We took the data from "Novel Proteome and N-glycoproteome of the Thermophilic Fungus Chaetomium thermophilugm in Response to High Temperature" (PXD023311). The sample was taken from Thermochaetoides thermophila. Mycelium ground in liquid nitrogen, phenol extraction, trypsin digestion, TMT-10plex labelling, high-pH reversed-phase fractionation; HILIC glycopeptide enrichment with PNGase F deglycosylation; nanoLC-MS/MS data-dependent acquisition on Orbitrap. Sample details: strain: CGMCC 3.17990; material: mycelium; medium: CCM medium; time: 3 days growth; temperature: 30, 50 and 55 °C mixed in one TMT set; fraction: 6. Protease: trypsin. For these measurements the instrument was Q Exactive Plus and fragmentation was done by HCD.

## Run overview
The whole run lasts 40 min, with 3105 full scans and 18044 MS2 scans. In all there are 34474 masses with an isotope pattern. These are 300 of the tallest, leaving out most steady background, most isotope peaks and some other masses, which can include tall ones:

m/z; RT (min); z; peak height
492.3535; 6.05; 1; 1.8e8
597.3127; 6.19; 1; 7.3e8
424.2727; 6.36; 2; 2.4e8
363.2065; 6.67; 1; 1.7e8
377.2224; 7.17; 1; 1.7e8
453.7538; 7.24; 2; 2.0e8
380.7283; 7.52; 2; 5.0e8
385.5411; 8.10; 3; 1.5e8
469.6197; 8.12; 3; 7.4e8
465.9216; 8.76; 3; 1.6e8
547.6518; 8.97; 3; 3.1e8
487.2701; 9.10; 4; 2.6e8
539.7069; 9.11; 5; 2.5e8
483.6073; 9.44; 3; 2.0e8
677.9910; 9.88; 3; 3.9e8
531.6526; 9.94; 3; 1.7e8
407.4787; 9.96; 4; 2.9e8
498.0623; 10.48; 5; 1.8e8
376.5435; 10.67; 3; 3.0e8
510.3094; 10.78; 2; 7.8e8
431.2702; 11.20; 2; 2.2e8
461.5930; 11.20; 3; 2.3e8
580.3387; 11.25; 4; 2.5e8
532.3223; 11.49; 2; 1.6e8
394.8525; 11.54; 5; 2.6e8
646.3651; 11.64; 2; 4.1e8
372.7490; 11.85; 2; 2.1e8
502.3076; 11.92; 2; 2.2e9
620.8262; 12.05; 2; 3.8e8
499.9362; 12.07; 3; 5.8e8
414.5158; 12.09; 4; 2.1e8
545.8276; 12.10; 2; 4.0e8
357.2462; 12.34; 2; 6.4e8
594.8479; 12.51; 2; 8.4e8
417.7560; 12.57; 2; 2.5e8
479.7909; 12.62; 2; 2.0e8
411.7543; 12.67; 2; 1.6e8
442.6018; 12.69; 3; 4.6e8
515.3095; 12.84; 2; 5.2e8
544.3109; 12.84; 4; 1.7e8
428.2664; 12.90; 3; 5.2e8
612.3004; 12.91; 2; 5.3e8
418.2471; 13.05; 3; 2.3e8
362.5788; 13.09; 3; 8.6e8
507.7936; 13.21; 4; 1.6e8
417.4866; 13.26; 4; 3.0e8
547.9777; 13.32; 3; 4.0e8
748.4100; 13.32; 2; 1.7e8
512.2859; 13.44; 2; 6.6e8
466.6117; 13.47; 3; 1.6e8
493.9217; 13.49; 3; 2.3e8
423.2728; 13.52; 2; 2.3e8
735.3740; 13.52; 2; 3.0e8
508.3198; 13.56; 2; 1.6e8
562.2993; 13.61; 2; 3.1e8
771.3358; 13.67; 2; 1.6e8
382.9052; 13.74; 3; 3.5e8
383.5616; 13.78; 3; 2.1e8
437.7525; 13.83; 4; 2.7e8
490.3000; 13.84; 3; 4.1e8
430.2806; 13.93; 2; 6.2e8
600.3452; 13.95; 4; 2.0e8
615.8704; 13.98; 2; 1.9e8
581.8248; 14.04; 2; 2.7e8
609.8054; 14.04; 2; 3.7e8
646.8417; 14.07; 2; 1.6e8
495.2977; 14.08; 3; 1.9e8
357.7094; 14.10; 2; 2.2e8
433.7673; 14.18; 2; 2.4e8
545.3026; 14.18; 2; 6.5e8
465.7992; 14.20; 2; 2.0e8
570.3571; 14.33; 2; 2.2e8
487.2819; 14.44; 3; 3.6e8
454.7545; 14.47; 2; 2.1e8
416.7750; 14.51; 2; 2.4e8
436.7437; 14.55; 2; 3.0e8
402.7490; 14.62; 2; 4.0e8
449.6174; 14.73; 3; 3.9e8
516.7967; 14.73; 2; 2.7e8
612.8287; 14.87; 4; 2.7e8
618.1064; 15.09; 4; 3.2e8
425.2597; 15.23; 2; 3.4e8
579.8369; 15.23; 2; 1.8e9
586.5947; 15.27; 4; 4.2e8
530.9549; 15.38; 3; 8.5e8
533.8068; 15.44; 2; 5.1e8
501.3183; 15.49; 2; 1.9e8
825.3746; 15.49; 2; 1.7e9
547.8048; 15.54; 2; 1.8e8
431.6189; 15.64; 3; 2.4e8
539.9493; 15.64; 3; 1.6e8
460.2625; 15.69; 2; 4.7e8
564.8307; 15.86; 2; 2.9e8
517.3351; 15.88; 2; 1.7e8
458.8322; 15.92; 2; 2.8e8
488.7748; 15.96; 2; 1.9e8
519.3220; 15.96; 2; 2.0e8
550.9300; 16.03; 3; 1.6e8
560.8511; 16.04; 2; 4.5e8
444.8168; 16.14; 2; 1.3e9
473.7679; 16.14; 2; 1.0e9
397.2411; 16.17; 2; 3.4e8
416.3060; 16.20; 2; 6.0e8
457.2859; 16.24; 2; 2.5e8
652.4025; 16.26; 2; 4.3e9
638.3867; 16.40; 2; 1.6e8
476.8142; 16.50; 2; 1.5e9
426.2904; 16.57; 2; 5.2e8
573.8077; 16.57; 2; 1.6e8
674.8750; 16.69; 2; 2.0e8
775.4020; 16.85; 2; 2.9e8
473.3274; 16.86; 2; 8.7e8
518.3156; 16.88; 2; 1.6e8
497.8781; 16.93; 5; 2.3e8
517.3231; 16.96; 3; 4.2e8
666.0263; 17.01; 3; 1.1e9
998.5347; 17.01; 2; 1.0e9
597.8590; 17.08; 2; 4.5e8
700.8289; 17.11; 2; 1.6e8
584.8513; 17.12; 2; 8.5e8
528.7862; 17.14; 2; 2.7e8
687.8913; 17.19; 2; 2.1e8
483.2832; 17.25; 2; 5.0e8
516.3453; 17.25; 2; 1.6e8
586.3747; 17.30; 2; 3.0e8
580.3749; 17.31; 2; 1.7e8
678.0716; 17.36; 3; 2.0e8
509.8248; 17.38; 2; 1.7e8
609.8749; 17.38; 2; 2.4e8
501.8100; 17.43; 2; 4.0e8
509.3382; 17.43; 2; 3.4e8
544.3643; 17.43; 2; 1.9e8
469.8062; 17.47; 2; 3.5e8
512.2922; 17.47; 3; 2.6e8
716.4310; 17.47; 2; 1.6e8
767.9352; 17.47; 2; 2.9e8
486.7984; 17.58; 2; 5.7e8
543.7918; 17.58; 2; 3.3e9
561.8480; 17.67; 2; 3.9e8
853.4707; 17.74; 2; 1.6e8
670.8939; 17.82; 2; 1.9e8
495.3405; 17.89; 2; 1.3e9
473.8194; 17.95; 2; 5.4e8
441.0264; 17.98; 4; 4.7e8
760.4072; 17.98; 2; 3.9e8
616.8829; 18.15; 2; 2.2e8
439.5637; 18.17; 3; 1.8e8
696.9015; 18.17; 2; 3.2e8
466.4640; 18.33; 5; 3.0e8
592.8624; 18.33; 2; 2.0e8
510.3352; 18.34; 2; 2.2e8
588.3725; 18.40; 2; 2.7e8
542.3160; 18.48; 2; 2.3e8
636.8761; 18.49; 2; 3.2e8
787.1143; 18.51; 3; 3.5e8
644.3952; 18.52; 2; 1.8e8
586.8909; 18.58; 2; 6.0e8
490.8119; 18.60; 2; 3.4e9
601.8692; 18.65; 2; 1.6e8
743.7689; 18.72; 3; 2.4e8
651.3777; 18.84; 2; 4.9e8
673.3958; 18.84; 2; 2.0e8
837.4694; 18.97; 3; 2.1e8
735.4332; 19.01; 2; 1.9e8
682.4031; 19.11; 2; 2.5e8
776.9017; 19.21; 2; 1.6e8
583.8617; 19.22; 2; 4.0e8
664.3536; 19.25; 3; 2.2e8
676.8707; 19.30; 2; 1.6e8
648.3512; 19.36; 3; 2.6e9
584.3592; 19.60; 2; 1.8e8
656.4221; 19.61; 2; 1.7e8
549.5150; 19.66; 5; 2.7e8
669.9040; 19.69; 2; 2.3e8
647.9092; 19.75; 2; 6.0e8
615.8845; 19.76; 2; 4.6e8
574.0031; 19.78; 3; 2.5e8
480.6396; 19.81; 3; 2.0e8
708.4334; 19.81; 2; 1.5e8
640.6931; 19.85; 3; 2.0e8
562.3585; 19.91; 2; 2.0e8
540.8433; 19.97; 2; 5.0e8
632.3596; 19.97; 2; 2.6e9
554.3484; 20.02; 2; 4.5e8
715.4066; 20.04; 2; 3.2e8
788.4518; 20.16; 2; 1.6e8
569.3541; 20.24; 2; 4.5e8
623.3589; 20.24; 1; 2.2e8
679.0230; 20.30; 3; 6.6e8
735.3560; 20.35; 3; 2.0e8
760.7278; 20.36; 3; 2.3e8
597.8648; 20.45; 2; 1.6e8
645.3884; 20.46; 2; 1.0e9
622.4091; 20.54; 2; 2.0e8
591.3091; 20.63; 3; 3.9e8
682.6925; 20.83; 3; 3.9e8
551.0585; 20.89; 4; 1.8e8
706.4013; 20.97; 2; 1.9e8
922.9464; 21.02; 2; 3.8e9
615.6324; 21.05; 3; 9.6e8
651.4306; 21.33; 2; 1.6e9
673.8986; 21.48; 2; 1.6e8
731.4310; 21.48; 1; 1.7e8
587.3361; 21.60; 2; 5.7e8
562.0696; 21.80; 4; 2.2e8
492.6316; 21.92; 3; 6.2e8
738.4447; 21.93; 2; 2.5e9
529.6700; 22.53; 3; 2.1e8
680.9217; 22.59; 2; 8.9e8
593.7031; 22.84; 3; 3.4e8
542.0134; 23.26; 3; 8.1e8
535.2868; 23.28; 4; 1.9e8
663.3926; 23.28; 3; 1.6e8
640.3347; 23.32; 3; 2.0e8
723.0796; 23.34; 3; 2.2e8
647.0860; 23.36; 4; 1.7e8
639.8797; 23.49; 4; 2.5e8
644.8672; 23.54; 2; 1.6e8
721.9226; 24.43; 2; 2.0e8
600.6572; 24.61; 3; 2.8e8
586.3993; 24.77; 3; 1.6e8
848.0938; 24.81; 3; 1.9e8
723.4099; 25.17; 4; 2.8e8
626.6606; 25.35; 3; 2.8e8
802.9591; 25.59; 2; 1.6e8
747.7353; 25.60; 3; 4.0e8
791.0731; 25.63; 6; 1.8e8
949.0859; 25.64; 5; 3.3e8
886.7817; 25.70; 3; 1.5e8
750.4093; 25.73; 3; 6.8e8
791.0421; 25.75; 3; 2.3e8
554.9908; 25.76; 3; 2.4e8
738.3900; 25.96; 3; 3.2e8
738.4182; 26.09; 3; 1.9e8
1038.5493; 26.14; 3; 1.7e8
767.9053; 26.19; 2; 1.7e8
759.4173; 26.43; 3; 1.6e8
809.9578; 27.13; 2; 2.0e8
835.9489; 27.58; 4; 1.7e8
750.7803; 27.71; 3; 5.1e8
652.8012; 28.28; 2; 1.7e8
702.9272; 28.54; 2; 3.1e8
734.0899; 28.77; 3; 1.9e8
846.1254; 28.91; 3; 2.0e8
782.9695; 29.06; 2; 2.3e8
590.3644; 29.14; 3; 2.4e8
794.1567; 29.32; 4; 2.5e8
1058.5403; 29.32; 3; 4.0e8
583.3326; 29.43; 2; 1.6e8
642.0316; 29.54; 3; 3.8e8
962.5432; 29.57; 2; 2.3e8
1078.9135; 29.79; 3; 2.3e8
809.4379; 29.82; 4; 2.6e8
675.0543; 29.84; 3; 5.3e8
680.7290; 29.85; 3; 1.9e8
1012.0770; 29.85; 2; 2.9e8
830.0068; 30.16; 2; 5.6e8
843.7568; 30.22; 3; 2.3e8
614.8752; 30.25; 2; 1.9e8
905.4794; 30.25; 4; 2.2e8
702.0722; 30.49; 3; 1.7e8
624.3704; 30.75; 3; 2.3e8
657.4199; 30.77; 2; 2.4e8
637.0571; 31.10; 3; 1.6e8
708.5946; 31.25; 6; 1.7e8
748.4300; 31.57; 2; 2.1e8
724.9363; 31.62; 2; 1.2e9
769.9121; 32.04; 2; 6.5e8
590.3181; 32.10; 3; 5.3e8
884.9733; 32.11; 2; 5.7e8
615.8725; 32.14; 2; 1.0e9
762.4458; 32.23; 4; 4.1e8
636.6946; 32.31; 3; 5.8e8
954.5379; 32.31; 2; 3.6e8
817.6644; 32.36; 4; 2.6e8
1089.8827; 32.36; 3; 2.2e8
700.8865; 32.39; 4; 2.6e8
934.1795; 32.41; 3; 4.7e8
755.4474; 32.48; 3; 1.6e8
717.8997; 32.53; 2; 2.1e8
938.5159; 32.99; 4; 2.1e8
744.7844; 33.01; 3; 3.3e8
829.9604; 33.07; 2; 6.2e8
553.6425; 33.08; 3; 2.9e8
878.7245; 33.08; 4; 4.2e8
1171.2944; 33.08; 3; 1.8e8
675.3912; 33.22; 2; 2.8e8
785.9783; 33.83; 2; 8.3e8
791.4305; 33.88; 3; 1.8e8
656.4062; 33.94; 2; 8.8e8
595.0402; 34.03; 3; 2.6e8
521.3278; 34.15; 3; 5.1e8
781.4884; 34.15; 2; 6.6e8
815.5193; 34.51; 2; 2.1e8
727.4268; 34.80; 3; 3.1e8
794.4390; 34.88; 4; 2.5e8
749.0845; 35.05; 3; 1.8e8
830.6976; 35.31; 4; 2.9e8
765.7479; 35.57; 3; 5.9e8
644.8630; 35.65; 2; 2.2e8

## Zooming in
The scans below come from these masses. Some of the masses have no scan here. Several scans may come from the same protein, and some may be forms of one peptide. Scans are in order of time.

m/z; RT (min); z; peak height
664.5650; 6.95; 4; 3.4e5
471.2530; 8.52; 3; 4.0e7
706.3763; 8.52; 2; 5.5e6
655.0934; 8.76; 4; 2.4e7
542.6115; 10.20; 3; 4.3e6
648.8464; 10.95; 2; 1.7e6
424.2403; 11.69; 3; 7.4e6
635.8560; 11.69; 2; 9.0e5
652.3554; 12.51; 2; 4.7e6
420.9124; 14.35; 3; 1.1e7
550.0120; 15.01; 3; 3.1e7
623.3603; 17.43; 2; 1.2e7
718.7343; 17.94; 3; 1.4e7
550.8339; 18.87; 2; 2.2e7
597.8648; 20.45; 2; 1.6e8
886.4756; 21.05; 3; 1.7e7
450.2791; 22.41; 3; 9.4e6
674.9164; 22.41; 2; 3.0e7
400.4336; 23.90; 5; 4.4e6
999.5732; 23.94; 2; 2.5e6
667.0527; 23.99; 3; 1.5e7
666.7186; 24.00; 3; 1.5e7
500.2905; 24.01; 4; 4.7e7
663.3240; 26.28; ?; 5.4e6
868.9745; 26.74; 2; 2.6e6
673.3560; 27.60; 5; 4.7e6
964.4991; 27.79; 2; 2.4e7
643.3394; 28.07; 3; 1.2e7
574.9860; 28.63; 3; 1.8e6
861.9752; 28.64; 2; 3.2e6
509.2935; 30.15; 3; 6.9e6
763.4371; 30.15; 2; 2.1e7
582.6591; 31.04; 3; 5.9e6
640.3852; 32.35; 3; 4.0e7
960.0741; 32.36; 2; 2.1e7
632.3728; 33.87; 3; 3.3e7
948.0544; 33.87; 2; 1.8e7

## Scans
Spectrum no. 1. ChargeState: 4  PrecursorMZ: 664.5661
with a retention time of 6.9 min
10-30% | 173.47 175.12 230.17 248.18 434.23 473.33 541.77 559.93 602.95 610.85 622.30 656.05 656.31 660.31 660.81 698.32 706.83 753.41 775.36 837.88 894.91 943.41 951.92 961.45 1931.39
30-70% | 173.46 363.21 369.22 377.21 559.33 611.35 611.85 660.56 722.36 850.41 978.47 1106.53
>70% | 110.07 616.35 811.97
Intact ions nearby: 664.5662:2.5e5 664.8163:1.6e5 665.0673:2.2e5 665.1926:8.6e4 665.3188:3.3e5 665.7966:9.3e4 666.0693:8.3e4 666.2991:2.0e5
Fragment ions:
110.07: immonium H
616.35: b4
559.33: b3
660.56: parent-NH3^4+i
978.47: y7
850.41: y6
722.36: y5
377.21: b5^2
1106.53: y8
434.23: b6^2
706.83: b11^2
775.36: b12^2
943.41: y15-NH3^2
660.81: parent-NH3^4+2i
951.92: y15^2
175.12: y1
559.93: b13^3
660.31: parent-NH3^4
894.91: y14^2
622.30: y9^2
698.32: b11-NH3^2
961.45: y7-NH3
753.41: b5
837.88: y13^2
541.77: b8^2
230.17: whole tag
Interpretation: (+229.16)-ITDGHNNTQSDHQQQYQQQR
Certainty: 99%
From: F-box domain-containing protein (CTHT_0006740, G0RYH8, Chaetomium thermophilum)

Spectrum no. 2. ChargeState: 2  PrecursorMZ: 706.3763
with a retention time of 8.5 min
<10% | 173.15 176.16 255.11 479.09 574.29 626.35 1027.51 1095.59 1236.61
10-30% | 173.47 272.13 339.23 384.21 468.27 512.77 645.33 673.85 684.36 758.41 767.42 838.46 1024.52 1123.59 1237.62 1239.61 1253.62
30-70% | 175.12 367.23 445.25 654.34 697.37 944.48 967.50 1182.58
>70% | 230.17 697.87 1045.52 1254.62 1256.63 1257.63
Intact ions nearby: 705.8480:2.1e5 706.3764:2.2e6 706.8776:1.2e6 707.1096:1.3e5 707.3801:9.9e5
Fragment ions:
1045.52: y10
230.17: whole tag
697.87: parent-H2O^2+i
697.37: parent-H2O^2
445.25: y4
944.48: y9
967.50: b7
367.23: b1
654.34: b4
175.12: y1
1024.52: b8
758.41: y7
512.77: b8^2
838.46: b6
767.42: b5
272.13: y2-NH3
339.23: a1
468.27: b2
1123.59: b9
645.33: y6
384.21: b5^2
1027.51: y10-H2O
1095.59: a9
626.35: a4
574.29: y5
Interpretation: (+229.16)-HTGELAEGVNR
Certainty: 99%
From: DUF7918 domain-containing protein (CTHT_0042800, G0SAM4, Chaetomium thermophilum)

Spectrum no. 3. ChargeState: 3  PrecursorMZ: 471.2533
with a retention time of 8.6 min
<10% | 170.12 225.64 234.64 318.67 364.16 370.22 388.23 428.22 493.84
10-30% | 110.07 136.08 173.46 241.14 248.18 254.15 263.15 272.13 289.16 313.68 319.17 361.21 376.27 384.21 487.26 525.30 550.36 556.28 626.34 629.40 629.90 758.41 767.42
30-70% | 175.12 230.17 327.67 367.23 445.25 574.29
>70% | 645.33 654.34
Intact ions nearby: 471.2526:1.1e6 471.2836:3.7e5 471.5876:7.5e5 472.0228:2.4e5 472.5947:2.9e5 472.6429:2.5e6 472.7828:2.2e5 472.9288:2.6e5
The same neutral mass as scan 2, at another charge and at about the same time. Shared peaks include that scan's b4, b5, b5^2, y1, y4, y5, y6 and y7.
Fragment ions:
654.34: b4
645.33: y6
445.25: y4
574.29: y5
327.67: b4^2
230.17: whole tag
367.23: b1
175.12: y1
626.34: a4
110.07: immonium H
384.21: b5^2
758.41: y7
525.30: b3
263.15: b3^2
767.42: b5
556.28: y5-H2O
254.15: b3-H2O^2
272.13: y2-NH3
289.16: y2
234.64: b2^2
225.64: b2-H2O^2
318.67: b4-H2O^2
370.22: y3-H2O
388.23: y3
428.22: y4-NH3
Interpretation: (+229.16)-HTGELAEGVNR
Certainty: 99%
From: DUF7918 domain-containing protein (CTHT_0042800, G0SAM4, Chaetomium thermophilum)

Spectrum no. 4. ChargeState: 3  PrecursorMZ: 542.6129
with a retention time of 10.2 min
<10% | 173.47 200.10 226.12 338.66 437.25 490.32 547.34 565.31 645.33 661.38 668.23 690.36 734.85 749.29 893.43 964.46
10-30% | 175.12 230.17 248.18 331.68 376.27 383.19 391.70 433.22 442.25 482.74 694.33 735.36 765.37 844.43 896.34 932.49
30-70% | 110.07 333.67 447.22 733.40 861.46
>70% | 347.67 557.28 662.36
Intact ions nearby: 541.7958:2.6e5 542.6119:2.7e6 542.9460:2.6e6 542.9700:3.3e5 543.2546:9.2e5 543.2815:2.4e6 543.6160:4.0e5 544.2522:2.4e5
Fragment ions:
662.36: y5
557.28: b3
347.67: b4^2
733.40: y6
861.46: y7
110.07: immonium H
447.22: b6^2
383.19: b5^2
932.49: y8
694.33: b4
765.37: b5
442.25: b2
482.74: b7^2
230.17: whole tag
844.43: y7-NH3
175.12: y1
331.68: y5^2
565.31: y4
200.10: internal AQ
437.25: y3
226.12: internal PQ
338.66: b4-H2O^2
645.33: y5-NH3
893.43: b6
964.46: b7
Interpretation: (+229.16)-PDDHAQAPQYVR
Certainty: 99%
From: F-box domain-containing protein (CTHT_0006740, G0RYH8, Chaetomium thermophilum)

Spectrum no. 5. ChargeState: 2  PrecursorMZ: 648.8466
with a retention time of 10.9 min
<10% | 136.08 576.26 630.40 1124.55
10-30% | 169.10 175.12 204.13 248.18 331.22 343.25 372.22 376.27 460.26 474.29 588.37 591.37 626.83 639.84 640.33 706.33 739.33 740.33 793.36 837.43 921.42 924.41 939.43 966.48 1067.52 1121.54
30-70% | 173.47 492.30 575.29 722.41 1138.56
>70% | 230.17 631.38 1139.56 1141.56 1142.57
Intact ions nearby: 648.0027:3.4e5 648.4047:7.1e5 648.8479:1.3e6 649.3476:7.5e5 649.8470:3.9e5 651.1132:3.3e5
Fragment ions:
230.17: whole tag
575.29: b3
722.41: y4
639.84: parent-H2O^2
376.27: y1
640.33: parent-NH3^2
837.43: y5
966.48: y6
460.26: b2
591.37: y3
793.36: b5
706.33: b4
921.42: b6
331.22: b1
Interpretation: (+229.16)-TEDMSQK(+229.16)
Certainty: 99%
From: Zn(2)-C6 fungal-type domain-containing protein (CTHT_0041390, G0SA88, Chaetomium thermophilum)

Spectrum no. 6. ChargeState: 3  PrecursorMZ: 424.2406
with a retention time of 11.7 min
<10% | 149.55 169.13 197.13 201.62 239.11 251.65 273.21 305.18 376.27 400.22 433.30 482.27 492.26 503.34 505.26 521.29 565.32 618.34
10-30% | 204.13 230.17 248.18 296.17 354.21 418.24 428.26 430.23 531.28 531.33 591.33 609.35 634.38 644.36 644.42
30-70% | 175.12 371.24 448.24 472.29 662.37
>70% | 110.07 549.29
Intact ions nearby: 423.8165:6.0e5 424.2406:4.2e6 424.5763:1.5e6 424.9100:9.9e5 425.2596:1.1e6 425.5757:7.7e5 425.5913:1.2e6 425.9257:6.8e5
Fragment ions:
110.07: immonium H
549.29: b2
371.24: y3
448.24: b1
662.37: b3
472.29: y4
175.12: y1
609.35: y5
296.17: y5-H2O^2
591.33: y5-H2O
230.17: whole tag
418.24: parent-H2O^3
531.28: b2-H2O
634.38: a3
644.36: b3-H2O
354.21: y3-NH3
239.11: internal HT
521.29: a2
169.13: internal PV-CO
400.22: b4^2
197.13: internal PV
305.18: y5^2
Interpretation: (+229.16)-W(+31.99)TLHTPVR
Certainty: 90%
From: Glutaminase-like protein (CTHT_0062180, G0SE26, Chaetomium thermophilum)

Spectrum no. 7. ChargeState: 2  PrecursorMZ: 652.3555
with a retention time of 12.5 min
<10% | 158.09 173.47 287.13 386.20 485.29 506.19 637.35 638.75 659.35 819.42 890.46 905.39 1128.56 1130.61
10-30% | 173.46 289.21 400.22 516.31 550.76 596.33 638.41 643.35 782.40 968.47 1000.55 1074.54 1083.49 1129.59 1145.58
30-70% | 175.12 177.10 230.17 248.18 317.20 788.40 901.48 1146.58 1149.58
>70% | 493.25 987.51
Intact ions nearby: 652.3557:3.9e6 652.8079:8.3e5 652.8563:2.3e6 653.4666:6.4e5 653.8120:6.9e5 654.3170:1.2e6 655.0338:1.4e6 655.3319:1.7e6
Fragment ions:
987.51: y9
317.20: b1
175.12: y1
788.40: b6
230.17: whole tag
901.48: b7
643.35: parent-H2O^2
289.21: a1
1129.59: b9
1000.55: b8
516.31: y4
819.42: y7
890.46: y8
287.13: y2-NH3
485.29: b3
659.35: b5
386.20: y3-NH3
158.09: y1-NH3
Interpretation: (+229.16)-SPASSELVER
Certainty: 99%
From: Rhodanese domain-containing protein (CTHT_0072010, G0SFT0, Chaetomium thermophilum)

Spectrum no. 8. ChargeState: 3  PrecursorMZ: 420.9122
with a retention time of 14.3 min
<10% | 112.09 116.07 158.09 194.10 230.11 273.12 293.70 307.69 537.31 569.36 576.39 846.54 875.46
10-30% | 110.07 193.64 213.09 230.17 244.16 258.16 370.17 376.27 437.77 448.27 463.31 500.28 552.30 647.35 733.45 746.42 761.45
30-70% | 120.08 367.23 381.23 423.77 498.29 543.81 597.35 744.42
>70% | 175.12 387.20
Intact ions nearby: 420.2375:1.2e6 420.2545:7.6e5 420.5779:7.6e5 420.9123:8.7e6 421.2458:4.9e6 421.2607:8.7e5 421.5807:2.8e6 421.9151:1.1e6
Fragment ions:
175.12: y1
387.20: y3
597.35: b3-NH3
120.08: immonium F
381.23: b4^2
543.81: b7^2
498.29: b2-NH3
744.42: b4-NH3
437.77: b5^2
761.45: b4
647.35: y5
370.17: y3-NH3
500.28: y4
258.16: b2^2
230.17: whole tag
193.64: b1^2
746.42: y6
213.09: internal PD
733.45: a4
307.69: b3^2
158.09: y1-NH3
112.09: immonium R-NH3
194.10: y3^2
875.46: y7
273.12: y2-NH3
Interpretation: (+229.16)-REVFIPDR
Certainty: 99%
From: Glutaminase-like protein (CTHT_0062180, G0SE26, Chaetomium thermophilum)

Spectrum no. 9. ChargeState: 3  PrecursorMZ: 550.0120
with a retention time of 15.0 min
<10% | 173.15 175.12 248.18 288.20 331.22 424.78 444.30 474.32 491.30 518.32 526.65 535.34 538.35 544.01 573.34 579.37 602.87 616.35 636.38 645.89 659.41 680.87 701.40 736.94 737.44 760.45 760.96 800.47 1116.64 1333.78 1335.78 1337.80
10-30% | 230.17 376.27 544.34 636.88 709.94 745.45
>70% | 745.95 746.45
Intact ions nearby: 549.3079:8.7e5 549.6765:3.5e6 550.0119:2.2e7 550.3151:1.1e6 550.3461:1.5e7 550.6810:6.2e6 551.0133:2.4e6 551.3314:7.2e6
Fragment ions:
230.17: whole tag
636.88: b7^2
376.27: y1
544.34: parent-H2O^3+i
659.41: y7^2
544.01: parent-H2O^3
538.35: y5^2
573.34: b3
602.87: y6^2
331.22: b1
701.40: b4
491.30: y2
579.37: b6^2
444.30: b2
424.78: y3^2
800.47: b5
474.32: y4^2
Interpretation: (+229.16)-TLEQVK(+229.16)DK(+229.16)
Certainty: 99%
From: Aminopeptidase (CTHT_0020550, G0S3C8, Chaetomium thermophilum)

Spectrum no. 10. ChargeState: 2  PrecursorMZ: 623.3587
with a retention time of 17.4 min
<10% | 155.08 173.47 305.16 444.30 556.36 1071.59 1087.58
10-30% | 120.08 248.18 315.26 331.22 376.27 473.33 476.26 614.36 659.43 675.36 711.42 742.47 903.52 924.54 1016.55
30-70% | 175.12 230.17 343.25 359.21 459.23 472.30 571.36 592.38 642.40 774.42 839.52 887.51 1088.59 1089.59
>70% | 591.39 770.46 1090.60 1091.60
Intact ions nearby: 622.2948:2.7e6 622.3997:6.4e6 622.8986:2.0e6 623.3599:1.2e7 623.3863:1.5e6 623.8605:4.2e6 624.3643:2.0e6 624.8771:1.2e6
Fragment ions:
770.46: b5
230.17: whole tag
642.40: b4
459.23: y4-NH3
887.51: y8
359.21: b1
571.36: b3
175.12: y1
472.30: b2
774.42: y7
675.36: y6
476.26: y4
331.22: a1
742.47: a5
120.08: immonium F
924.54: b7
614.36: parent-H2O^2
444.30: a2
155.08: internal PG
305.16: y2-NH3
1071.59: b8
Interpretation: (+229.16)-EIVAQPGFR
Certainty: 99%
From: Uncharacterized protein (CTHT_0016770, G0S2C7, Chaetomium thermophilum)

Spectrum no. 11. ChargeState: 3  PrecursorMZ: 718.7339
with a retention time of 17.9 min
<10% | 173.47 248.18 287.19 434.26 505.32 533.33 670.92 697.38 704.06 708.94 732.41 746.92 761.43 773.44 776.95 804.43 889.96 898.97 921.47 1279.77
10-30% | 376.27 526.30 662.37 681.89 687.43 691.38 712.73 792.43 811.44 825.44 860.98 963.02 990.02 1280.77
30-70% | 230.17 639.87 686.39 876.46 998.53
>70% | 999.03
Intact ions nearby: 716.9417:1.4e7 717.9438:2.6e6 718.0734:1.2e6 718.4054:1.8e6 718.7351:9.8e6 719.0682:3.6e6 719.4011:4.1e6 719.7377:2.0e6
Fragment ions:
639.87: y7^2
230.17: whole tag
876.46: b6
376.27: y1
792.43: y5
712.73: parent-H2O^3
681.89: b8^2
860.98: y11^2
662.37: b4
811.44: y10^2
825.44: b11^2
691.38: y4
434.26: b2
746.92: y9^2
505.32: y2
921.47: y6
697.38: y8^2
533.33: b3
732.41: b9^2
889.96: b12^2
287.19: b1
761.43: b5
Interpretation: (+229.16)-GFVEVDK(+229.16)ETGEEK(+229.16)
Certainty: 99%
From: 2-dehydropantoate 2-reductase (CTHT_0043150, G0SAQ8, Chaetomium thermophilum)

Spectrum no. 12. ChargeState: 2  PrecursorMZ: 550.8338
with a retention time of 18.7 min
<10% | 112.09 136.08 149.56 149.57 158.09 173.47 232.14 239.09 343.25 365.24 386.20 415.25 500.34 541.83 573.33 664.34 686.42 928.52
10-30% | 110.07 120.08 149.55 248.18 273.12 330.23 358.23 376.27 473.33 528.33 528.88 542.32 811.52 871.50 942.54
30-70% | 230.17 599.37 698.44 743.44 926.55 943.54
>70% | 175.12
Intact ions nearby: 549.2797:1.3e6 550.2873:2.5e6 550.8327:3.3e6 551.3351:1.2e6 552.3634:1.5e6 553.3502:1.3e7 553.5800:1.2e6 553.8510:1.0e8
Fragment ions:
175.12: y1
926.55: b7
698.44: b5
599.37: b4
230.17: whole tag
743.44: y7
528.33: b3
358.23: b1
811.52: b6
273.12: y2-NH3
542.32: parent-NH3^2
330.23: a1
386.20: y3-NH3
158.09: y1-NH3
541.83: parent-H2O^2
686.42: y6
415.25: b2
573.33: y5
500.34: a3
112.09: immonium R-NH3
Interpretation: (+229.16)-QGLAVLDR
Certainty: 99%
From: SMP-30/Gluconolactonase/LRE-like region domain-containing protein (CTHT_0024290, G0S5C2, Chaetomium thermophilum)

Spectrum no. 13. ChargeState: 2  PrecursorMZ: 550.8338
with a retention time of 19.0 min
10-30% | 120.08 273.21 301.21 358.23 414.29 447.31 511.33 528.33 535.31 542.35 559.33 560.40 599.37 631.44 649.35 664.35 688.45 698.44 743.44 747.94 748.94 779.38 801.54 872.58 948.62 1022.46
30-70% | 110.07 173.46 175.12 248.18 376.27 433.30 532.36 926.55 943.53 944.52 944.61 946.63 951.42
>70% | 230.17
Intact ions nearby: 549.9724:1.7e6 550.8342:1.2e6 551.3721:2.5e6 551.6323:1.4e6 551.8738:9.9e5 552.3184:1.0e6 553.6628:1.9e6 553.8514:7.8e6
Same precursor as scan 12 and at about the same time. Recurring here: that scan's b1, b3, b4, b5, b7, y1 and y7.
Fragment ions:
230.17: whole tag
175.12: y1
926.55: b7
599.37: b4
698.44: b5
743.44: y7
358.23: b1
528.33: b3
Interpretation: (+229.16)-QGLAVLDR
Certainty: 95%
From: SMP-30/Gluconolactonase/LRE-like region domain-containing protein (CTHT_0024290, G0S5C2, Chaetomium thermophilum)

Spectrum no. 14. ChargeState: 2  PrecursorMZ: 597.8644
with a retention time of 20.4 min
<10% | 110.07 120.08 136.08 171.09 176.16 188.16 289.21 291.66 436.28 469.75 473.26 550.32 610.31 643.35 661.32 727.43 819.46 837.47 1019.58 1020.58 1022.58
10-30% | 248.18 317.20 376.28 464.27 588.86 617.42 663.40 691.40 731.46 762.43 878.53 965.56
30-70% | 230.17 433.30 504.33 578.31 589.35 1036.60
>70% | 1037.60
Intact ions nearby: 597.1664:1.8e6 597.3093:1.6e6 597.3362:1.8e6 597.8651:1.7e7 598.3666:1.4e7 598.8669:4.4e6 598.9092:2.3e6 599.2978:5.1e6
Fragment ions:
230.17: whole tag
504.33: y3
589.35: parent-NH3^2
578.31: b3
433.30: y2
691.40: b4
317.20: b1
762.43: b5
878.53: y6
617.42: y4
731.46: y5
588.86: parent-H2O^2
376.28: y1
464.27: b2
663.40: a4
436.28: a2
819.46: b6
289.21: a1
120.08: immonium F
550.32: a3
Interpretation: (+229.16)-SFNLAGK(+229.16)
Certainty: 99%
From: Glutaminase-like protein (CTHT_0062180, G0SE26, Chaetomium thermophilum)

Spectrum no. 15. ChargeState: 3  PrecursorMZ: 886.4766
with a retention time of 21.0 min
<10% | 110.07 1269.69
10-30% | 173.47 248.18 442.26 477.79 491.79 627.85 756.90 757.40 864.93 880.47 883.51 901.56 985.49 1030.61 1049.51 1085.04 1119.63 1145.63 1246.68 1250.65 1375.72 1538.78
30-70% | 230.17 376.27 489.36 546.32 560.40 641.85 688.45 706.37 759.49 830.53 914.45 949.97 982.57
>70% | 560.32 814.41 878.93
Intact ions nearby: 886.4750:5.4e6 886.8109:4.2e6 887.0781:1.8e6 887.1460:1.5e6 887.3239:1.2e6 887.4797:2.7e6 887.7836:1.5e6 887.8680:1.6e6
Fragment ions: none
Interpretation: unidentified

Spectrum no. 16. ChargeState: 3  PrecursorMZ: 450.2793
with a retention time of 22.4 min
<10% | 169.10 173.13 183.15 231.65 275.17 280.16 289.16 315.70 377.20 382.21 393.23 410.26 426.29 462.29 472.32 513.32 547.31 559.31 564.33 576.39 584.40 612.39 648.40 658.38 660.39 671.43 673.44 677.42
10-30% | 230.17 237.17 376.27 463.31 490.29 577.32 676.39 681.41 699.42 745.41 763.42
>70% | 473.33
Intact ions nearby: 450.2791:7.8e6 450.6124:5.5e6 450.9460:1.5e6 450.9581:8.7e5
Fragment ions:
473.33: y2
376.27: y1
237.17: y2^2
745.41: b5-H2O
763.42: b5
577.32: b3
699.42: b5-CH4SO
490.29: b2
676.39: b4
230.17: whole tag
673.44: y4
377.20: b1
513.32: b3-CH4SO
612.39: b4-CH4SO
559.31: b3-H2O
426.29: b2-CH4SO
462.29: a2
648.40: a4
658.38: b4-H2O
Interpretation: (+229.16)-M(+15.99)ISVSLPK(+229.16)
Certainty: 99%
From: Aminopeptidase (CTHT_0020550, G0S3C8, Chaetomium thermophilum)

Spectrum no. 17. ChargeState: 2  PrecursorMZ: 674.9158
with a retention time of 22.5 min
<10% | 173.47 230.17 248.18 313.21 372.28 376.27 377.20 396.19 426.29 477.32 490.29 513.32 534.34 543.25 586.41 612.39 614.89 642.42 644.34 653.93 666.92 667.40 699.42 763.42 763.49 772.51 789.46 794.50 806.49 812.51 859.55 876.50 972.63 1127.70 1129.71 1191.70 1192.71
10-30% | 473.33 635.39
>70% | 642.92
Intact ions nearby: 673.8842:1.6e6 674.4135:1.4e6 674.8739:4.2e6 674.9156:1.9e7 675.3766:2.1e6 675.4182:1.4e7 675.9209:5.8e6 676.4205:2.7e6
Same neutral mass as scan 16, in a different charge state and at about the same time. Shared peaks include scan 16's b1, b2, b5, y1 and y2.
Fragment ions:
642.92: parent-CH4SO^2
473.33: y2
230.17: whole tag
859.55: y6
812.51: b6-CH4SO
376.27: y1
699.42: b5-CH4SO
377.20: b1
972.63: y7
876.50: b6
763.42: b5
586.41: y3
426.29: b2-CH4SO
612.39: b4-CH4SO
513.32: b3-CH4SO
772.51: y5
490.29: b2
Interpretation: (+229.16)-M(+15.99)ISVSLPK(+229.16)
Certainty: 99%
From: Aminopeptidase (CTHT_0020550, G0S3C8, Chaetomium thermophilum)

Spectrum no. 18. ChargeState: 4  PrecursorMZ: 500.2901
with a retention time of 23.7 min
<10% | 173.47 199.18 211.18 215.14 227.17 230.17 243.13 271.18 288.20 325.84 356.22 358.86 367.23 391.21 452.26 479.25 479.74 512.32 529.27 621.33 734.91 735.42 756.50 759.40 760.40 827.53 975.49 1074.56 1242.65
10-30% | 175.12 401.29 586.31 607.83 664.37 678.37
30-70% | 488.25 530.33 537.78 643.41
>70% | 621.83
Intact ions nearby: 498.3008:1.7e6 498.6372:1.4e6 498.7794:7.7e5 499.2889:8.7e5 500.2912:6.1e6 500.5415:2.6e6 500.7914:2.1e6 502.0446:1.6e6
Fragment ions:
621.83: b9^2
643.41: y5
530.33: y4
488.25: b6^2
537.78: b7^2
678.37: b10^2
586.31: b8^2
401.29: y3
175.12: y1
756.50: y6
325.84: b6^3
243.13: internal LE
288.20: y2
215.14: internal LE-CO
512.32: y4-H2O
271.18: y2-NH3
827.53: y7
479.74: b6-NH3^2
1242.65: b9
199.18: internal IL-CO
356.22: internal ILE
529.27: b7-NH3^2
230.17: whole tag
479.25: b6-H2O^2
1074.56: b7
367.23: b1
735.42: b11^2+i
391.21: b8^3
975.49: b6
734.91: b11^2
358.86: b7^3
227.17: internal IL
Interpretation: (+229.16)-HAHREDVPAILELIR
Certainty: 99%
From: N-acetyltransferase-like protein (CTHT_0064840, G0SG30, Chaetomium thermophilum)

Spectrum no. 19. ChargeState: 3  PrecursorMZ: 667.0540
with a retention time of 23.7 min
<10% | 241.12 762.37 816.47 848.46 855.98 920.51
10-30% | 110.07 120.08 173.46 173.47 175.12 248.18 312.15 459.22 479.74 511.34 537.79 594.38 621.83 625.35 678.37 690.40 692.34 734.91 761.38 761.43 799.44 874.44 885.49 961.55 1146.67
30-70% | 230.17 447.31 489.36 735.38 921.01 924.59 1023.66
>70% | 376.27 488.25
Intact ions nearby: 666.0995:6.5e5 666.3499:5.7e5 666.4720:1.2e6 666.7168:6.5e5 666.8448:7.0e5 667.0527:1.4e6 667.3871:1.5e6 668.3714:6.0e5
Fragment ions:
488.25: b6^2
230.17: whole tag
924.59: y8
1023.66: y9
799.44: b12^2
175.12: y1
312.15: internal DVP
678.37: b10^2
110.07: immonium H
479.74: b6-NH3^2
621.83: b9^2
734.91: b11^2
537.79: b7^2
816.47: y14^2
855.98: b13^2
Interpretation: (+229.16)-HAHREDVPAILELIR isolated at M+1
Certainty: 99%
From: N-acetyltransferase-like protein (CTHT_0064840, G0SG30, Chaetomium thermophilum)

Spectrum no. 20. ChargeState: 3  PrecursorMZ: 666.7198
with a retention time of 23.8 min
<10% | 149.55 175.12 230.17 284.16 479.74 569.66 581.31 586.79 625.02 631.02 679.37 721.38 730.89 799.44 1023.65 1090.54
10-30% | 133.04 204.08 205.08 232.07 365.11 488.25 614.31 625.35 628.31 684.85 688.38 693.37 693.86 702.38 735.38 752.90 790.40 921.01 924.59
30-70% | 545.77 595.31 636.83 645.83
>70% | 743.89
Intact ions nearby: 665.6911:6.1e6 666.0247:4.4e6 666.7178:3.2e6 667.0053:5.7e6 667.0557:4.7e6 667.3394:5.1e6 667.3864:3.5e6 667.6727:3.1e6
Fragment ions:
488.25: b6^2
924.59: y8
799.44: b12^2
1023.65: y9
479.74: b6-NH3^2
230.17: whole tag
175.12: y1
Interpretation: (+229.16)-HAHREDVPAILELIR
Certainty: 90%
From: N-acetyltransferase-like protein (CTHT_0064840, G0SG30, Chaetomium thermophilum)

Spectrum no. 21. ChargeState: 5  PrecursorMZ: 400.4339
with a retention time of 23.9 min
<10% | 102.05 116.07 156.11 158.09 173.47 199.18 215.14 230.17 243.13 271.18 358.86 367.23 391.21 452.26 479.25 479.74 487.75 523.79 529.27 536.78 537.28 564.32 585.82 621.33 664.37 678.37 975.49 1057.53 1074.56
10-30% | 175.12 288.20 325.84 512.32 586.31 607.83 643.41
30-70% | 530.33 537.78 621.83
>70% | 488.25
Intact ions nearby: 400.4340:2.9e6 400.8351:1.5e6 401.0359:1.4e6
The same neutral mass as scan 18, at another charge and at about the same time. Recurring here: that scan's b8^2, b8^3, b9^2, b10^2, y1, y2, y4 and y5.
Fragment ions:
488.25: b6^2
537.78: b7^2
621.83: b9^2
530.33: y4
586.31: b8^2
325.84: b6^3
175.12: y1
288.20: y2
512.32: y4-H2O
643.41: y5
271.18: y2-NH3
479.74: b6-NH3^2
215.14: internal LE-CO
243.13: internal LE
230.17: whole tag
158.09: y1-NH3
367.23: b1
102.05: immonium E
391.21: b8^3
975.49: b6
479.25: b6-H2O^2
678.37: b10^2
1057.53: b7-NH3
358.86: b7^3
529.27: b7-NH3^2
1074.56: b7
Interpretation: (+229.16)-HAHREDVPAILELIR
Certainty: 99%
From: N-acetyltransferase-like protein (CTHT_0064840, G0SG30, Chaetomium thermophilum)

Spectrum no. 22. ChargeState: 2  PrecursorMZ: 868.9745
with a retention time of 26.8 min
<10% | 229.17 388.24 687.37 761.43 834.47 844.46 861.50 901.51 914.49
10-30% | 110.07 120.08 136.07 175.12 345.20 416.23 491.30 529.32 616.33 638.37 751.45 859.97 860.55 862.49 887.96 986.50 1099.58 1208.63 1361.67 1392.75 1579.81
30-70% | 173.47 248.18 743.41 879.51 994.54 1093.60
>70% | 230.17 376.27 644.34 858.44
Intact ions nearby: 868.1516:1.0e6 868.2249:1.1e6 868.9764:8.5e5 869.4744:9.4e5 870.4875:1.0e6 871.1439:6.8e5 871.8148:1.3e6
Fragment ions:
644.34: b4
858.44: b6
376.27: y1
230.17: whole tag
879.51: y5
994.54: y6
743.41: b5
1093.60: y7
345.20: b1
416.23: b2
1361.67: b10
638.37: y3
986.50: b7
529.32: b3
1208.63: y8
862.49: y5-NH3
491.30: y2
859.97: parent-H2O^2
1099.58: b8
120.08: immonium F
751.45: y4
1392.75: y10
388.24: a2
861.50: y5-H2O
Interpretation: (+229.16)-DALDVN(+0.98)QIFDK(+229.16)
Certainty: 99%
From: Aminopeptidase (CTHT_0020550, G0S3C8, Chaetomium thermophilum)

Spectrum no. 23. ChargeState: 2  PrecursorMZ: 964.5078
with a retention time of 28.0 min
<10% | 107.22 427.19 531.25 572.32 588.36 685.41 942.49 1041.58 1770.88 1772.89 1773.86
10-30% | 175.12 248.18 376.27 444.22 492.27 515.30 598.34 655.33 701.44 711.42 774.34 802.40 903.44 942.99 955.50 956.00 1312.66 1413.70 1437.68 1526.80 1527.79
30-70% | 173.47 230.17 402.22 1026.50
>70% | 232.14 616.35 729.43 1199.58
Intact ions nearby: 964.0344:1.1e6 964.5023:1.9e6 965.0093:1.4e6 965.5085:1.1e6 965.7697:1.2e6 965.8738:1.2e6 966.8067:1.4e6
Fragment ions:
1199.58: y11
616.35: b4
729.43: b5
232.14: y2
402.22: b2
230.17: whole tag
956.00: parent-NH3^2
515.30: b3
701.44: a5
175.12: y1
774.34: y7
711.42: b5-H2O
444.22: y4
598.34: b4-H2O
1312.66: y12
955.50: parent-H2O^2
1526.80: y14
1413.70: y13
427.19: y4-NH3
1041.58: b8
531.25: y5
588.36: a4
Interpretation: (+229.16)-GDLTIPNTIGWSPDGR
Certainty: 99%
From: SMP-30/Gluconolactonase/LRE-like region domain-containing protein (CTHT_0024290, G0S5C2, Chaetomium thermophilum)

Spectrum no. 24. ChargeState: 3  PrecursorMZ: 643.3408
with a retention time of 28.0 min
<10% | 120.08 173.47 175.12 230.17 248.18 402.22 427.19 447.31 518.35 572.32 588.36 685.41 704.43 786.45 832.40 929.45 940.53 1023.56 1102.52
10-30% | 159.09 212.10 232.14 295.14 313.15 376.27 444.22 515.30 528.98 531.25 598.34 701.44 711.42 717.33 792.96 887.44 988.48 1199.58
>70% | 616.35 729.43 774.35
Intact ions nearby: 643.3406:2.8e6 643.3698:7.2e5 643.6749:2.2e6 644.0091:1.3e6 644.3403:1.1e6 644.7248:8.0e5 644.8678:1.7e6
Same neutral mass as scan 23, in a different charge state and at about the same time. The peaks in common include that scan's b4, b5, y1, y2, y4, y5, y7 and y11.
Fragment ions:
774.35: y7
729.43: b5
616.35: b4
232.14: y2
598.34: b4-H2O
295.14: internal PNT-H2O
887.44: y8
313.15: internal PNT
531.25: y5
701.44: a5
212.10: internal PN
717.33: y6
711.42: b5-H2O
444.22: y4
988.48: y9
515.30: b3
159.09: immonium W
1199.58: y11
1023.56: b8-H2O
402.22: b2
230.17: whole tag
1102.52: y10
940.53: b7
427.19: y4-NH3
588.36: a4
175.12: y1
Interpretation: (+229.16)-GDLTIPNTIGWSPDGR
Certainty: 99%
From: SMP-30/Gluconolactonase/LRE-like region domain-containing protein (CTHT_0024290, G0S5C2, Chaetomium thermophilum)

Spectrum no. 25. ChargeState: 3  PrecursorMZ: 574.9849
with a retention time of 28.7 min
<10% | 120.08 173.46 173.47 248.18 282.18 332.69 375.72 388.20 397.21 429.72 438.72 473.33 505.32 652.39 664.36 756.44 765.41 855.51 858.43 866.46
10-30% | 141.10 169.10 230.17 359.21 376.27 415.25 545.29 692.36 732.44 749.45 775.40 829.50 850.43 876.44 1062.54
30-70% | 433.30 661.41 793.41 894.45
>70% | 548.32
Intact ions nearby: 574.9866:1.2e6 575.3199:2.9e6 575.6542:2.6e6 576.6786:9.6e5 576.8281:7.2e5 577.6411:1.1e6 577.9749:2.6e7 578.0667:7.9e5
Fragment ions:
548.32: y3
433.30: y2
894.45: b5
661.41: y4
793.41: b4
169.10: internal PA
876.44: b5-H2O
829.50: y6
775.40: b4-H2O
692.36: b3
732.44: y5
1062.54: b7
545.29: b2
376.27: y1
141.10: internal PA-CO
415.25: y6^2
230.17: whole tag
359.21: b1
120.08: immonium F
397.21: internal PAID
866.46: a5
664.36: a3
765.41: a4
282.18: internal PAI
Interpretation: (+229.16)-EWFTTPAIDGK(+229.16)
Certainty: 99%
From: Aminopeptidase (CTHT_0020550, G0S3C8, Chaetomium thermophilum)

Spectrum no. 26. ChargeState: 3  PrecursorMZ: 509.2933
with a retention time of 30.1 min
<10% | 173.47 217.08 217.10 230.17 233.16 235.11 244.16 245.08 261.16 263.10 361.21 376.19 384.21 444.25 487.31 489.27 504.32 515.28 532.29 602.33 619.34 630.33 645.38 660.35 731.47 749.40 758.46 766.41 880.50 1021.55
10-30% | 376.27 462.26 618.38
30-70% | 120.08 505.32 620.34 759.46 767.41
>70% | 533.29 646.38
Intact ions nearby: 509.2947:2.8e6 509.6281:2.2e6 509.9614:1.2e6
Fragment ions:
646.38: b4
533.29: b3
620.34: y3
120.08: immonium F
505.32: y2
759.46: b5
767.41: y4
376.27: y1
618.38: a4
462.26: b2
230.17: whole tag
487.31: y2-H2O
263.10: internal FD
880.50: y5
602.33: y3-H2O
233.16: internal LF-CO
235.11: internal FD-CO
361.21: b1
749.40: y4-H2O
515.28: b3-H2O
489.27: internal ILFD
731.47: a5
244.16: y2-H2O^2
217.08: internal DE-CO
245.08: internal DE
376.19: internal LFD
261.16: internal LF
444.25: b2-H2O
384.21: y4^2
1021.55: b7
Interpretation: (+229.16)-MTAILFDEK(+229.16)
Certainty: 99%
From: Aminopeptidase (CTHT_0020550, G0S3C8, Chaetomium thermophilum)

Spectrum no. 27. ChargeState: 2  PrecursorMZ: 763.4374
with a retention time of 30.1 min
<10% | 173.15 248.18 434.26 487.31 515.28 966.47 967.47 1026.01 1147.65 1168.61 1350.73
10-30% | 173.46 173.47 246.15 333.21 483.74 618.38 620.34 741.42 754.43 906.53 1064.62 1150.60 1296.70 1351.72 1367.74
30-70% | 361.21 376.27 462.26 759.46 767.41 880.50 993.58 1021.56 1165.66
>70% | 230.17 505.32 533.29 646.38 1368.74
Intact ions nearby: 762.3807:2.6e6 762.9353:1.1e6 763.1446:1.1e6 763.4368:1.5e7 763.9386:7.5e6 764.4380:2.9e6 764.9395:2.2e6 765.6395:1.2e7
Same neutral mass as scan 26, at another charge and at about the same time. The peaks in common include that scan's b4, b5, b7, y1, y2, y3, y4 and y5.
Fragment ions:
230.17: whole tag
505.32: y2
646.38: b4
533.29: b3
880.50: y5
1021.56: b7
767.41: y4
759.46: b5
1165.66: y8
376.27: y1
361.21: b1
462.26: b2
993.58: y6
1064.62: y7
620.34: y3
906.53: b6
333.21: a1
1150.60: b8
754.43: parent-H2O^2
618.38: a4
434.26: a2
487.31: y2-H2O
515.28: b3-H2O
1147.65: y8-H2O
Interpretation: (+229.16)-MTAILFDEK(+229.16)
Certainty: 99%
From: Aminopeptidase (CTHT_0020550, G0S3C8, Chaetomium thermophilum)

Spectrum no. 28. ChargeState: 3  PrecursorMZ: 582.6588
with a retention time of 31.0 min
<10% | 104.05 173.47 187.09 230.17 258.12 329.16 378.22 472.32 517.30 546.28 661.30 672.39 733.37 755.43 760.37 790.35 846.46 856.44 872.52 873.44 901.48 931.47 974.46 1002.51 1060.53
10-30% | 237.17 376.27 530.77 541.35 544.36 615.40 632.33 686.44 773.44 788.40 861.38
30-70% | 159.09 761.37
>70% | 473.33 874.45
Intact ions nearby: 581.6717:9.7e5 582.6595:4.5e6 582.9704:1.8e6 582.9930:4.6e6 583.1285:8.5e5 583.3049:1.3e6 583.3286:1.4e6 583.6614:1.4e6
Fragment ions:
473.33: y2
874.45: b6
159.09: immonium W
761.37: b5
615.40: y4
544.36: y3
376.27: y1
632.33: b4
686.44: y5
237.17: y2^2
846.46: a6
230.17: whole tag
258.12: internal WA
733.37: a5
329.16: internal WAA
1060.53: b7
872.52: y6
104.05: immonium M
517.30: b3
856.44: b6-H2O
Interpretation: (+229.16)-GVMDEIWAAAPK(+229.16)
Certainty: 99%
From: 2-dehydropantoate 2-reductase (CTHT_0043150, G0SAQ8, Chaetomium thermophilum)
Further peaks fit a co-eluting peptide: (+229.16)-TPLMTLAEDQGWR, charge 3, m/z 582.97; its peaks: b3 541.35, y4 546.28, y5 661.30, b4 672.39, b5 773.44, y6 790.35, y7 861.38, y8 974.46

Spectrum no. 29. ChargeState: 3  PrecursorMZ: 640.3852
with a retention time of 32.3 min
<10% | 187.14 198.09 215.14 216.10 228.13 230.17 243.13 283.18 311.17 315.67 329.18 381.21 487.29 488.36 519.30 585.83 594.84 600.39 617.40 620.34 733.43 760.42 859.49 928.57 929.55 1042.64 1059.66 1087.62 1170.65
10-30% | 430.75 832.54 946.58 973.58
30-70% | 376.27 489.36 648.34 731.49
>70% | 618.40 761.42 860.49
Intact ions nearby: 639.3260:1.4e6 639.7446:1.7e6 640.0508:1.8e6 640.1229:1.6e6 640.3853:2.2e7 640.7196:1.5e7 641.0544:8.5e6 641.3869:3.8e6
Fragment ions:
860.49: b6
761.42: b5
618.40: y3
648.34: b4
489.36: y2
376.27: y1
731.49: y4
973.58: b7
946.58: y6
832.54: y5
929.55: y6-NH3
311.17: internal INT-H2O
230.17: whole tag
600.39: y3-H2O
198.09: internal NT-H2O
928.57: y6-H2O
216.10: internal NT
228.13: internal IN
1087.62: b8
733.43: a5
329.18: internal INT
1059.66: y7
215.14: internal TL
187.14: internal TL-CO
1042.64: y7-NH3
1170.65: b9-H2O
243.13: internal EI
519.30: b3
620.34: a4
Interpretation: (+229.16)-STTEIVINTLELK(+229.16)
Certainty: 99%
From: Aminopeptidase (CTHT_0020550, G0S3C8, Chaetomium thermophilum)

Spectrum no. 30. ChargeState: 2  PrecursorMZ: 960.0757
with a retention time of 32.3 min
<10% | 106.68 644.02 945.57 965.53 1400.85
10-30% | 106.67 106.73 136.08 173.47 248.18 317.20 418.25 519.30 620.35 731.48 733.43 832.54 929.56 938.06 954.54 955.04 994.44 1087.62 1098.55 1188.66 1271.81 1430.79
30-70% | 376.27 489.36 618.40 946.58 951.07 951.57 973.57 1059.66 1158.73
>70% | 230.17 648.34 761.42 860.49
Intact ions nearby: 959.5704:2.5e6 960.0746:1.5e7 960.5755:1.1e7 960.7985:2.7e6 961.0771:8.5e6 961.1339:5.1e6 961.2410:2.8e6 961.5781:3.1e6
The same neutral mass as scan 29, at another charge and at about the same time. The peaks in common include that scan's b8, y1, y2, y3, y4, y5, y6 and y7.
Fragment ions:
860.49: b6
648.34: b4
761.42: b5
230.17: whole tag
376.27: y1
951.57: parent-NH3^2
1059.66: y7
946.58: y6
973.57: b7
489.36: y2
1158.73: y8
951.07: parent-H2O^2
618.40: y3
1087.62: b8
832.54: y5
731.48: y4
317.20: b1
1271.81: y9
519.30: b3
1430.79: b11
1188.66: b9
733.43: a5
620.35: a4
418.25: b2
1400.85: y10
945.57: a7
Interpretation: (+229.16)-STTEIVINTLELK(+229.16)
Certainty: 99%
From: Aminopeptidase (CTHT_0020550, G0S3C8, Chaetomium thermophilum)

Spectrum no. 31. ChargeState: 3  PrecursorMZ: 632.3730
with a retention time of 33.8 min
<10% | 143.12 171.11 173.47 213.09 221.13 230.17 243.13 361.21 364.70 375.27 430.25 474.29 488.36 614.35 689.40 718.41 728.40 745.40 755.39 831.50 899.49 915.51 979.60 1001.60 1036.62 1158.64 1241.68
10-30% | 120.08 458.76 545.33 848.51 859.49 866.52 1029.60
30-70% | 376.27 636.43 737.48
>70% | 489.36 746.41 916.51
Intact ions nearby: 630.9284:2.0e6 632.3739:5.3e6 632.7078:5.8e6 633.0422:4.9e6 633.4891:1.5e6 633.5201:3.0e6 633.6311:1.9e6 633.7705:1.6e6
Fragment ions:
916.51: b7
489.36: y2
746.41: b5
376.27: y1
737.48: y4
636.43: y3
866.52: y5
859.49: b6
545.33: b3
120.08: immonium F
1029.60: b8
848.51: y5-H2O
230.17: whole tag
143.12: internal LG-CO
474.29: b2
728.40: b5-H2O
1036.62: y7
899.49: b7-NH3
614.35: b4-H2O
171.11: internal LG
831.50: a6
1241.68: b10-H2O
1158.64: b9
718.41: a5
361.21: b1
243.13: internal IE
979.60: y6
1001.60: a8
Interpretation: (+229.16)-MLASNLGIETFLK(+229.16)
Certainty: 99%
From: Aminopeptidase (CTHT_0020550, G0S3C8, Chaetomium thermophilum)

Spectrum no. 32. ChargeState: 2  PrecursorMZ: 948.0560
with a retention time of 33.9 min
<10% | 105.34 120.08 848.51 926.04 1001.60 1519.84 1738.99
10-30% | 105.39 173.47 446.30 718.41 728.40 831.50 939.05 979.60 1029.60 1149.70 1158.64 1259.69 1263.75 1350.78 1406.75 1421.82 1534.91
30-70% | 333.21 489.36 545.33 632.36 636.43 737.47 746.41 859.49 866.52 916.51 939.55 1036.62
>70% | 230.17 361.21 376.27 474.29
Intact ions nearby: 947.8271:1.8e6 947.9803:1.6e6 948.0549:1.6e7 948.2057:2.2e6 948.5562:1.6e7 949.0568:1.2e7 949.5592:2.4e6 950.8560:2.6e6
The same neutral mass as scan 31, in a different charge state and at about the same time. Recurring here: that scan's b9, y1, y2, y3, y4, y5, y6 and y7.
Fragment ions:
230.17: whole tag
376.27: y1
361.21: b1
474.29: b2
1036.62: y7
746.41: b5
545.33: b3
939.55: parent-NH3^2
916.51: b7
859.49: b6
737.47: y4
866.52: y5
489.36: y2
632.36: b4
333.21: a1
636.43: y3
1158.64: b9
1350.78: y10
1029.60: b8
1421.82: y11
1149.70: y8
939.05: parent-H2O^2
1263.75: y9
446.30: a2
979.60: y6
1259.69: b10
831.50: a6
718.41: a5
1534.91: y12
728.40: b5-H2O
1406.75: b11
1519.84: b12
120.08: immonium F
848.51: y5-H2O
1001.60: a8
Interpretation: (+229.16)-MLASNLGIETFLK(+229.16)
Certainty: 99%
From: Aminopeptidase (CTHT_0020550, G0S3C8, Chaetomium thermophilum)

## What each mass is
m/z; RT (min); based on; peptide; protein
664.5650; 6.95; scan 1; (+229.16)-ITDGHNNTQSDHQQQYQQQR; F-box domain-containing protein (G0RYH8)
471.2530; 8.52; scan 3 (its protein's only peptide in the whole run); (+229.16)-HTGELAEGVNR; DUF7918 domain-containing protein (G0SAM4) (rests on one peptide)
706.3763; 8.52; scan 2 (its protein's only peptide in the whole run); (+229.16)-HTGELAEGVNR; DUF7918 domain-containing protein (G0SAM4) (rests on one peptide)
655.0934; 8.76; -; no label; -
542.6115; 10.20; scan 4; (+229.16)-PDDHAQAPQYVR; F-box domain-containing protein (G0RYH8)
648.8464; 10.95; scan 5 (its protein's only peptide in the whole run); (+229.16)-TEDMSQK(+229.16); Zn(2)-C6 fungal-type domain-containing protein (G0SA88) (rests on one peptide)
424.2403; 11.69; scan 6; (+229.16)-W(+31.99)TLHTPVR; Glutaminase-like protein (G0SE26)
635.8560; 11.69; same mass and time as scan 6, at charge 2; (+229.16)-W(+31.99)TLHTPVR; Glutaminase-like protein (G0SE26)
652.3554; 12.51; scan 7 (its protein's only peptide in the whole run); (+229.16)-SPASSELVER; Rhodanese domain-containing protein (G0SFT0) (rests on one peptide)
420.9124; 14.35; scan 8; (+229.16)-REVFIPDR; Glutaminase-like protein (G0SE26)
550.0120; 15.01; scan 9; (+229.16)-TLEQVK(+229.16)DK(+229.16); Aminopeptidase (G0S3C8)
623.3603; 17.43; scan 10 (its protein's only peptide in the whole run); (+229.16)-EIVAQPGFR; Uncharacterized protein (G0S2C7) (rests on one peptide)
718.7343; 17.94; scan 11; (+229.16)-GFVEVDK(+229.16)ETGEEK(+229.16); 2-dehydropantoate 2-reductase (G0SAQ8)
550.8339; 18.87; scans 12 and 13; (+229.16)-QGLAVLDR; SMP-30/Gluconolactonase/LRE-like region domain-containing protein (G0S5C2)
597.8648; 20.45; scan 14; (+229.16)-SFNLAGK(+229.16); Glutaminase-like protein (G0SE26)
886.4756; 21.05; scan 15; no label; -
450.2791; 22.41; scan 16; (+229.16)-M(+15.99)ISVSLPK(+229.16); Aminopeptidase (G0S3C8)
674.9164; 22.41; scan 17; (+229.16)-M(+15.99)ISVSLPK(+229.16); Aminopeptidase (G0S3C8)
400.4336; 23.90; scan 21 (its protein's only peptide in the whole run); (+229.16)-HAHREDVPAILELIR; N-acetyltransferase-like protein (G0SG30) (rests on one peptide)
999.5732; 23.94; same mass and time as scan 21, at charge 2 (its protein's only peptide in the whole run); (+229.16)-HAHREDVPAILELIR; N-acetyltransferase-like protein (G0SG30) (rests on one peptide)
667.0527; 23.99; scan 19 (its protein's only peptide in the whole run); (+229.16)-HAHREDVPAILELIR isolated at M+1; N-acetyltransferase-like protein (G0SG30) (rests on one peptide)
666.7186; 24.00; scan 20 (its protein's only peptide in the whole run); (+229.16)-HAHREDVPAILELIR; N-acetyltransferase-like protein (G0SG30) (rests on one peptide)
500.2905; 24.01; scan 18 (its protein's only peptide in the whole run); (+229.16)-HAHREDVPAILELIR; N-acetyltransferase-like protein (G0SG30) (rests on one peptide)
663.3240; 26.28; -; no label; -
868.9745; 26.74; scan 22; (+229.16)-DALDVN(+0.98)QIFDK(+229.16); Aminopeptidase (G0S3C8)
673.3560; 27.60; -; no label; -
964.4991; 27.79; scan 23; (+229.16)-GDLTIPNTIGWSPDGR; SMP-30/Gluconolactonase/LRE-like region domain-containing protein (G0S5C2)
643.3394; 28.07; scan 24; (+229.16)-GDLTIPNTIGWSPDGR; SMP-30/Gluconolactonase/LRE-like region domain-containing protein (G0S5C2)
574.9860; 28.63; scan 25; (+229.16)-EWFTTPAIDGK(+229.16); Aminopeptidase (G0S3C8)
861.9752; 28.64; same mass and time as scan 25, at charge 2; (+229.16)-EWFTTPAIDGK(+229.16); Aminopeptidase (G0S3C8)
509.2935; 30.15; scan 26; (+229.16)-MTAILFDEK(+229.16); Aminopeptidase (G0S3C8)
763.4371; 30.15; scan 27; (+229.16)-MTAILFDEK(+229.16); Aminopeptidase (G0S3C8)
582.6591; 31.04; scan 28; (+229.16)-GVMDEIWAAAPK(+229.16); 2-dehydropantoate 2-reductase (G0SAQ8)
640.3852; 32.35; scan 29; (+229.16)-STTEIVINTLELK(+229.16); Aminopeptidase (G0S3C8)
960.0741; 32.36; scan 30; (+229.16)-STTEIVINTLELK(+229.16); Aminopeptidase (G0S3C8)
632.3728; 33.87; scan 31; (+229.16)-MLASNLGIETFLK(+229.16); Aminopeptidase (G0S3C8)
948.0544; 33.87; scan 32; (+229.16)-MLASNLGIETFLK(+229.16); Aminopeptidase (G0S3C8)

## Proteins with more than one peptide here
- Scans 1 and 4: 2 peptides of F-box domain-containing protein (CTHT_0006740, G0RYH8, Chaetomium thermophilum). These scans cover residues 2-13 and 88-107 of its 687 residues.
- Scans 6, 8 and 14: 3 peptides of Glutaminase-like protein (CTHT_0062180, G0SE26, Chaetomium thermophilum). These scans cover residues 175-182, 267-273 and 675-682 of its 823 residues.
- Scans 9, 16, 17, 22, 25, 26, 27, 29, 30, 31 and 32: 7 peptides of Aminopeptidase (CTHT_0020550, G0S3C8, Chaetomium thermophilum). These scans cover residues 43-55, 294-302, 391-401, 413-425, 726-736, 820-827 and 852-859 of its 884 residues.
- Scans 11 and 28: 2 peptides of 2-dehydropantoate 2-reductase (CTHT_0043150, G0SAQ8, Chaetomium thermophilum). These scans cover residues 282-293 and 300-312 of its 388 residues.
- Scans 12, 13, 23 and 24: 2 peptides of SMP-30/Gluconolactonase/LRE-like region domain-containing protein (CTHT_0024290, G0S5C2, Chaetomium thermophilum). These scans cover residues 88-95 and 161-176 of its 304 residues.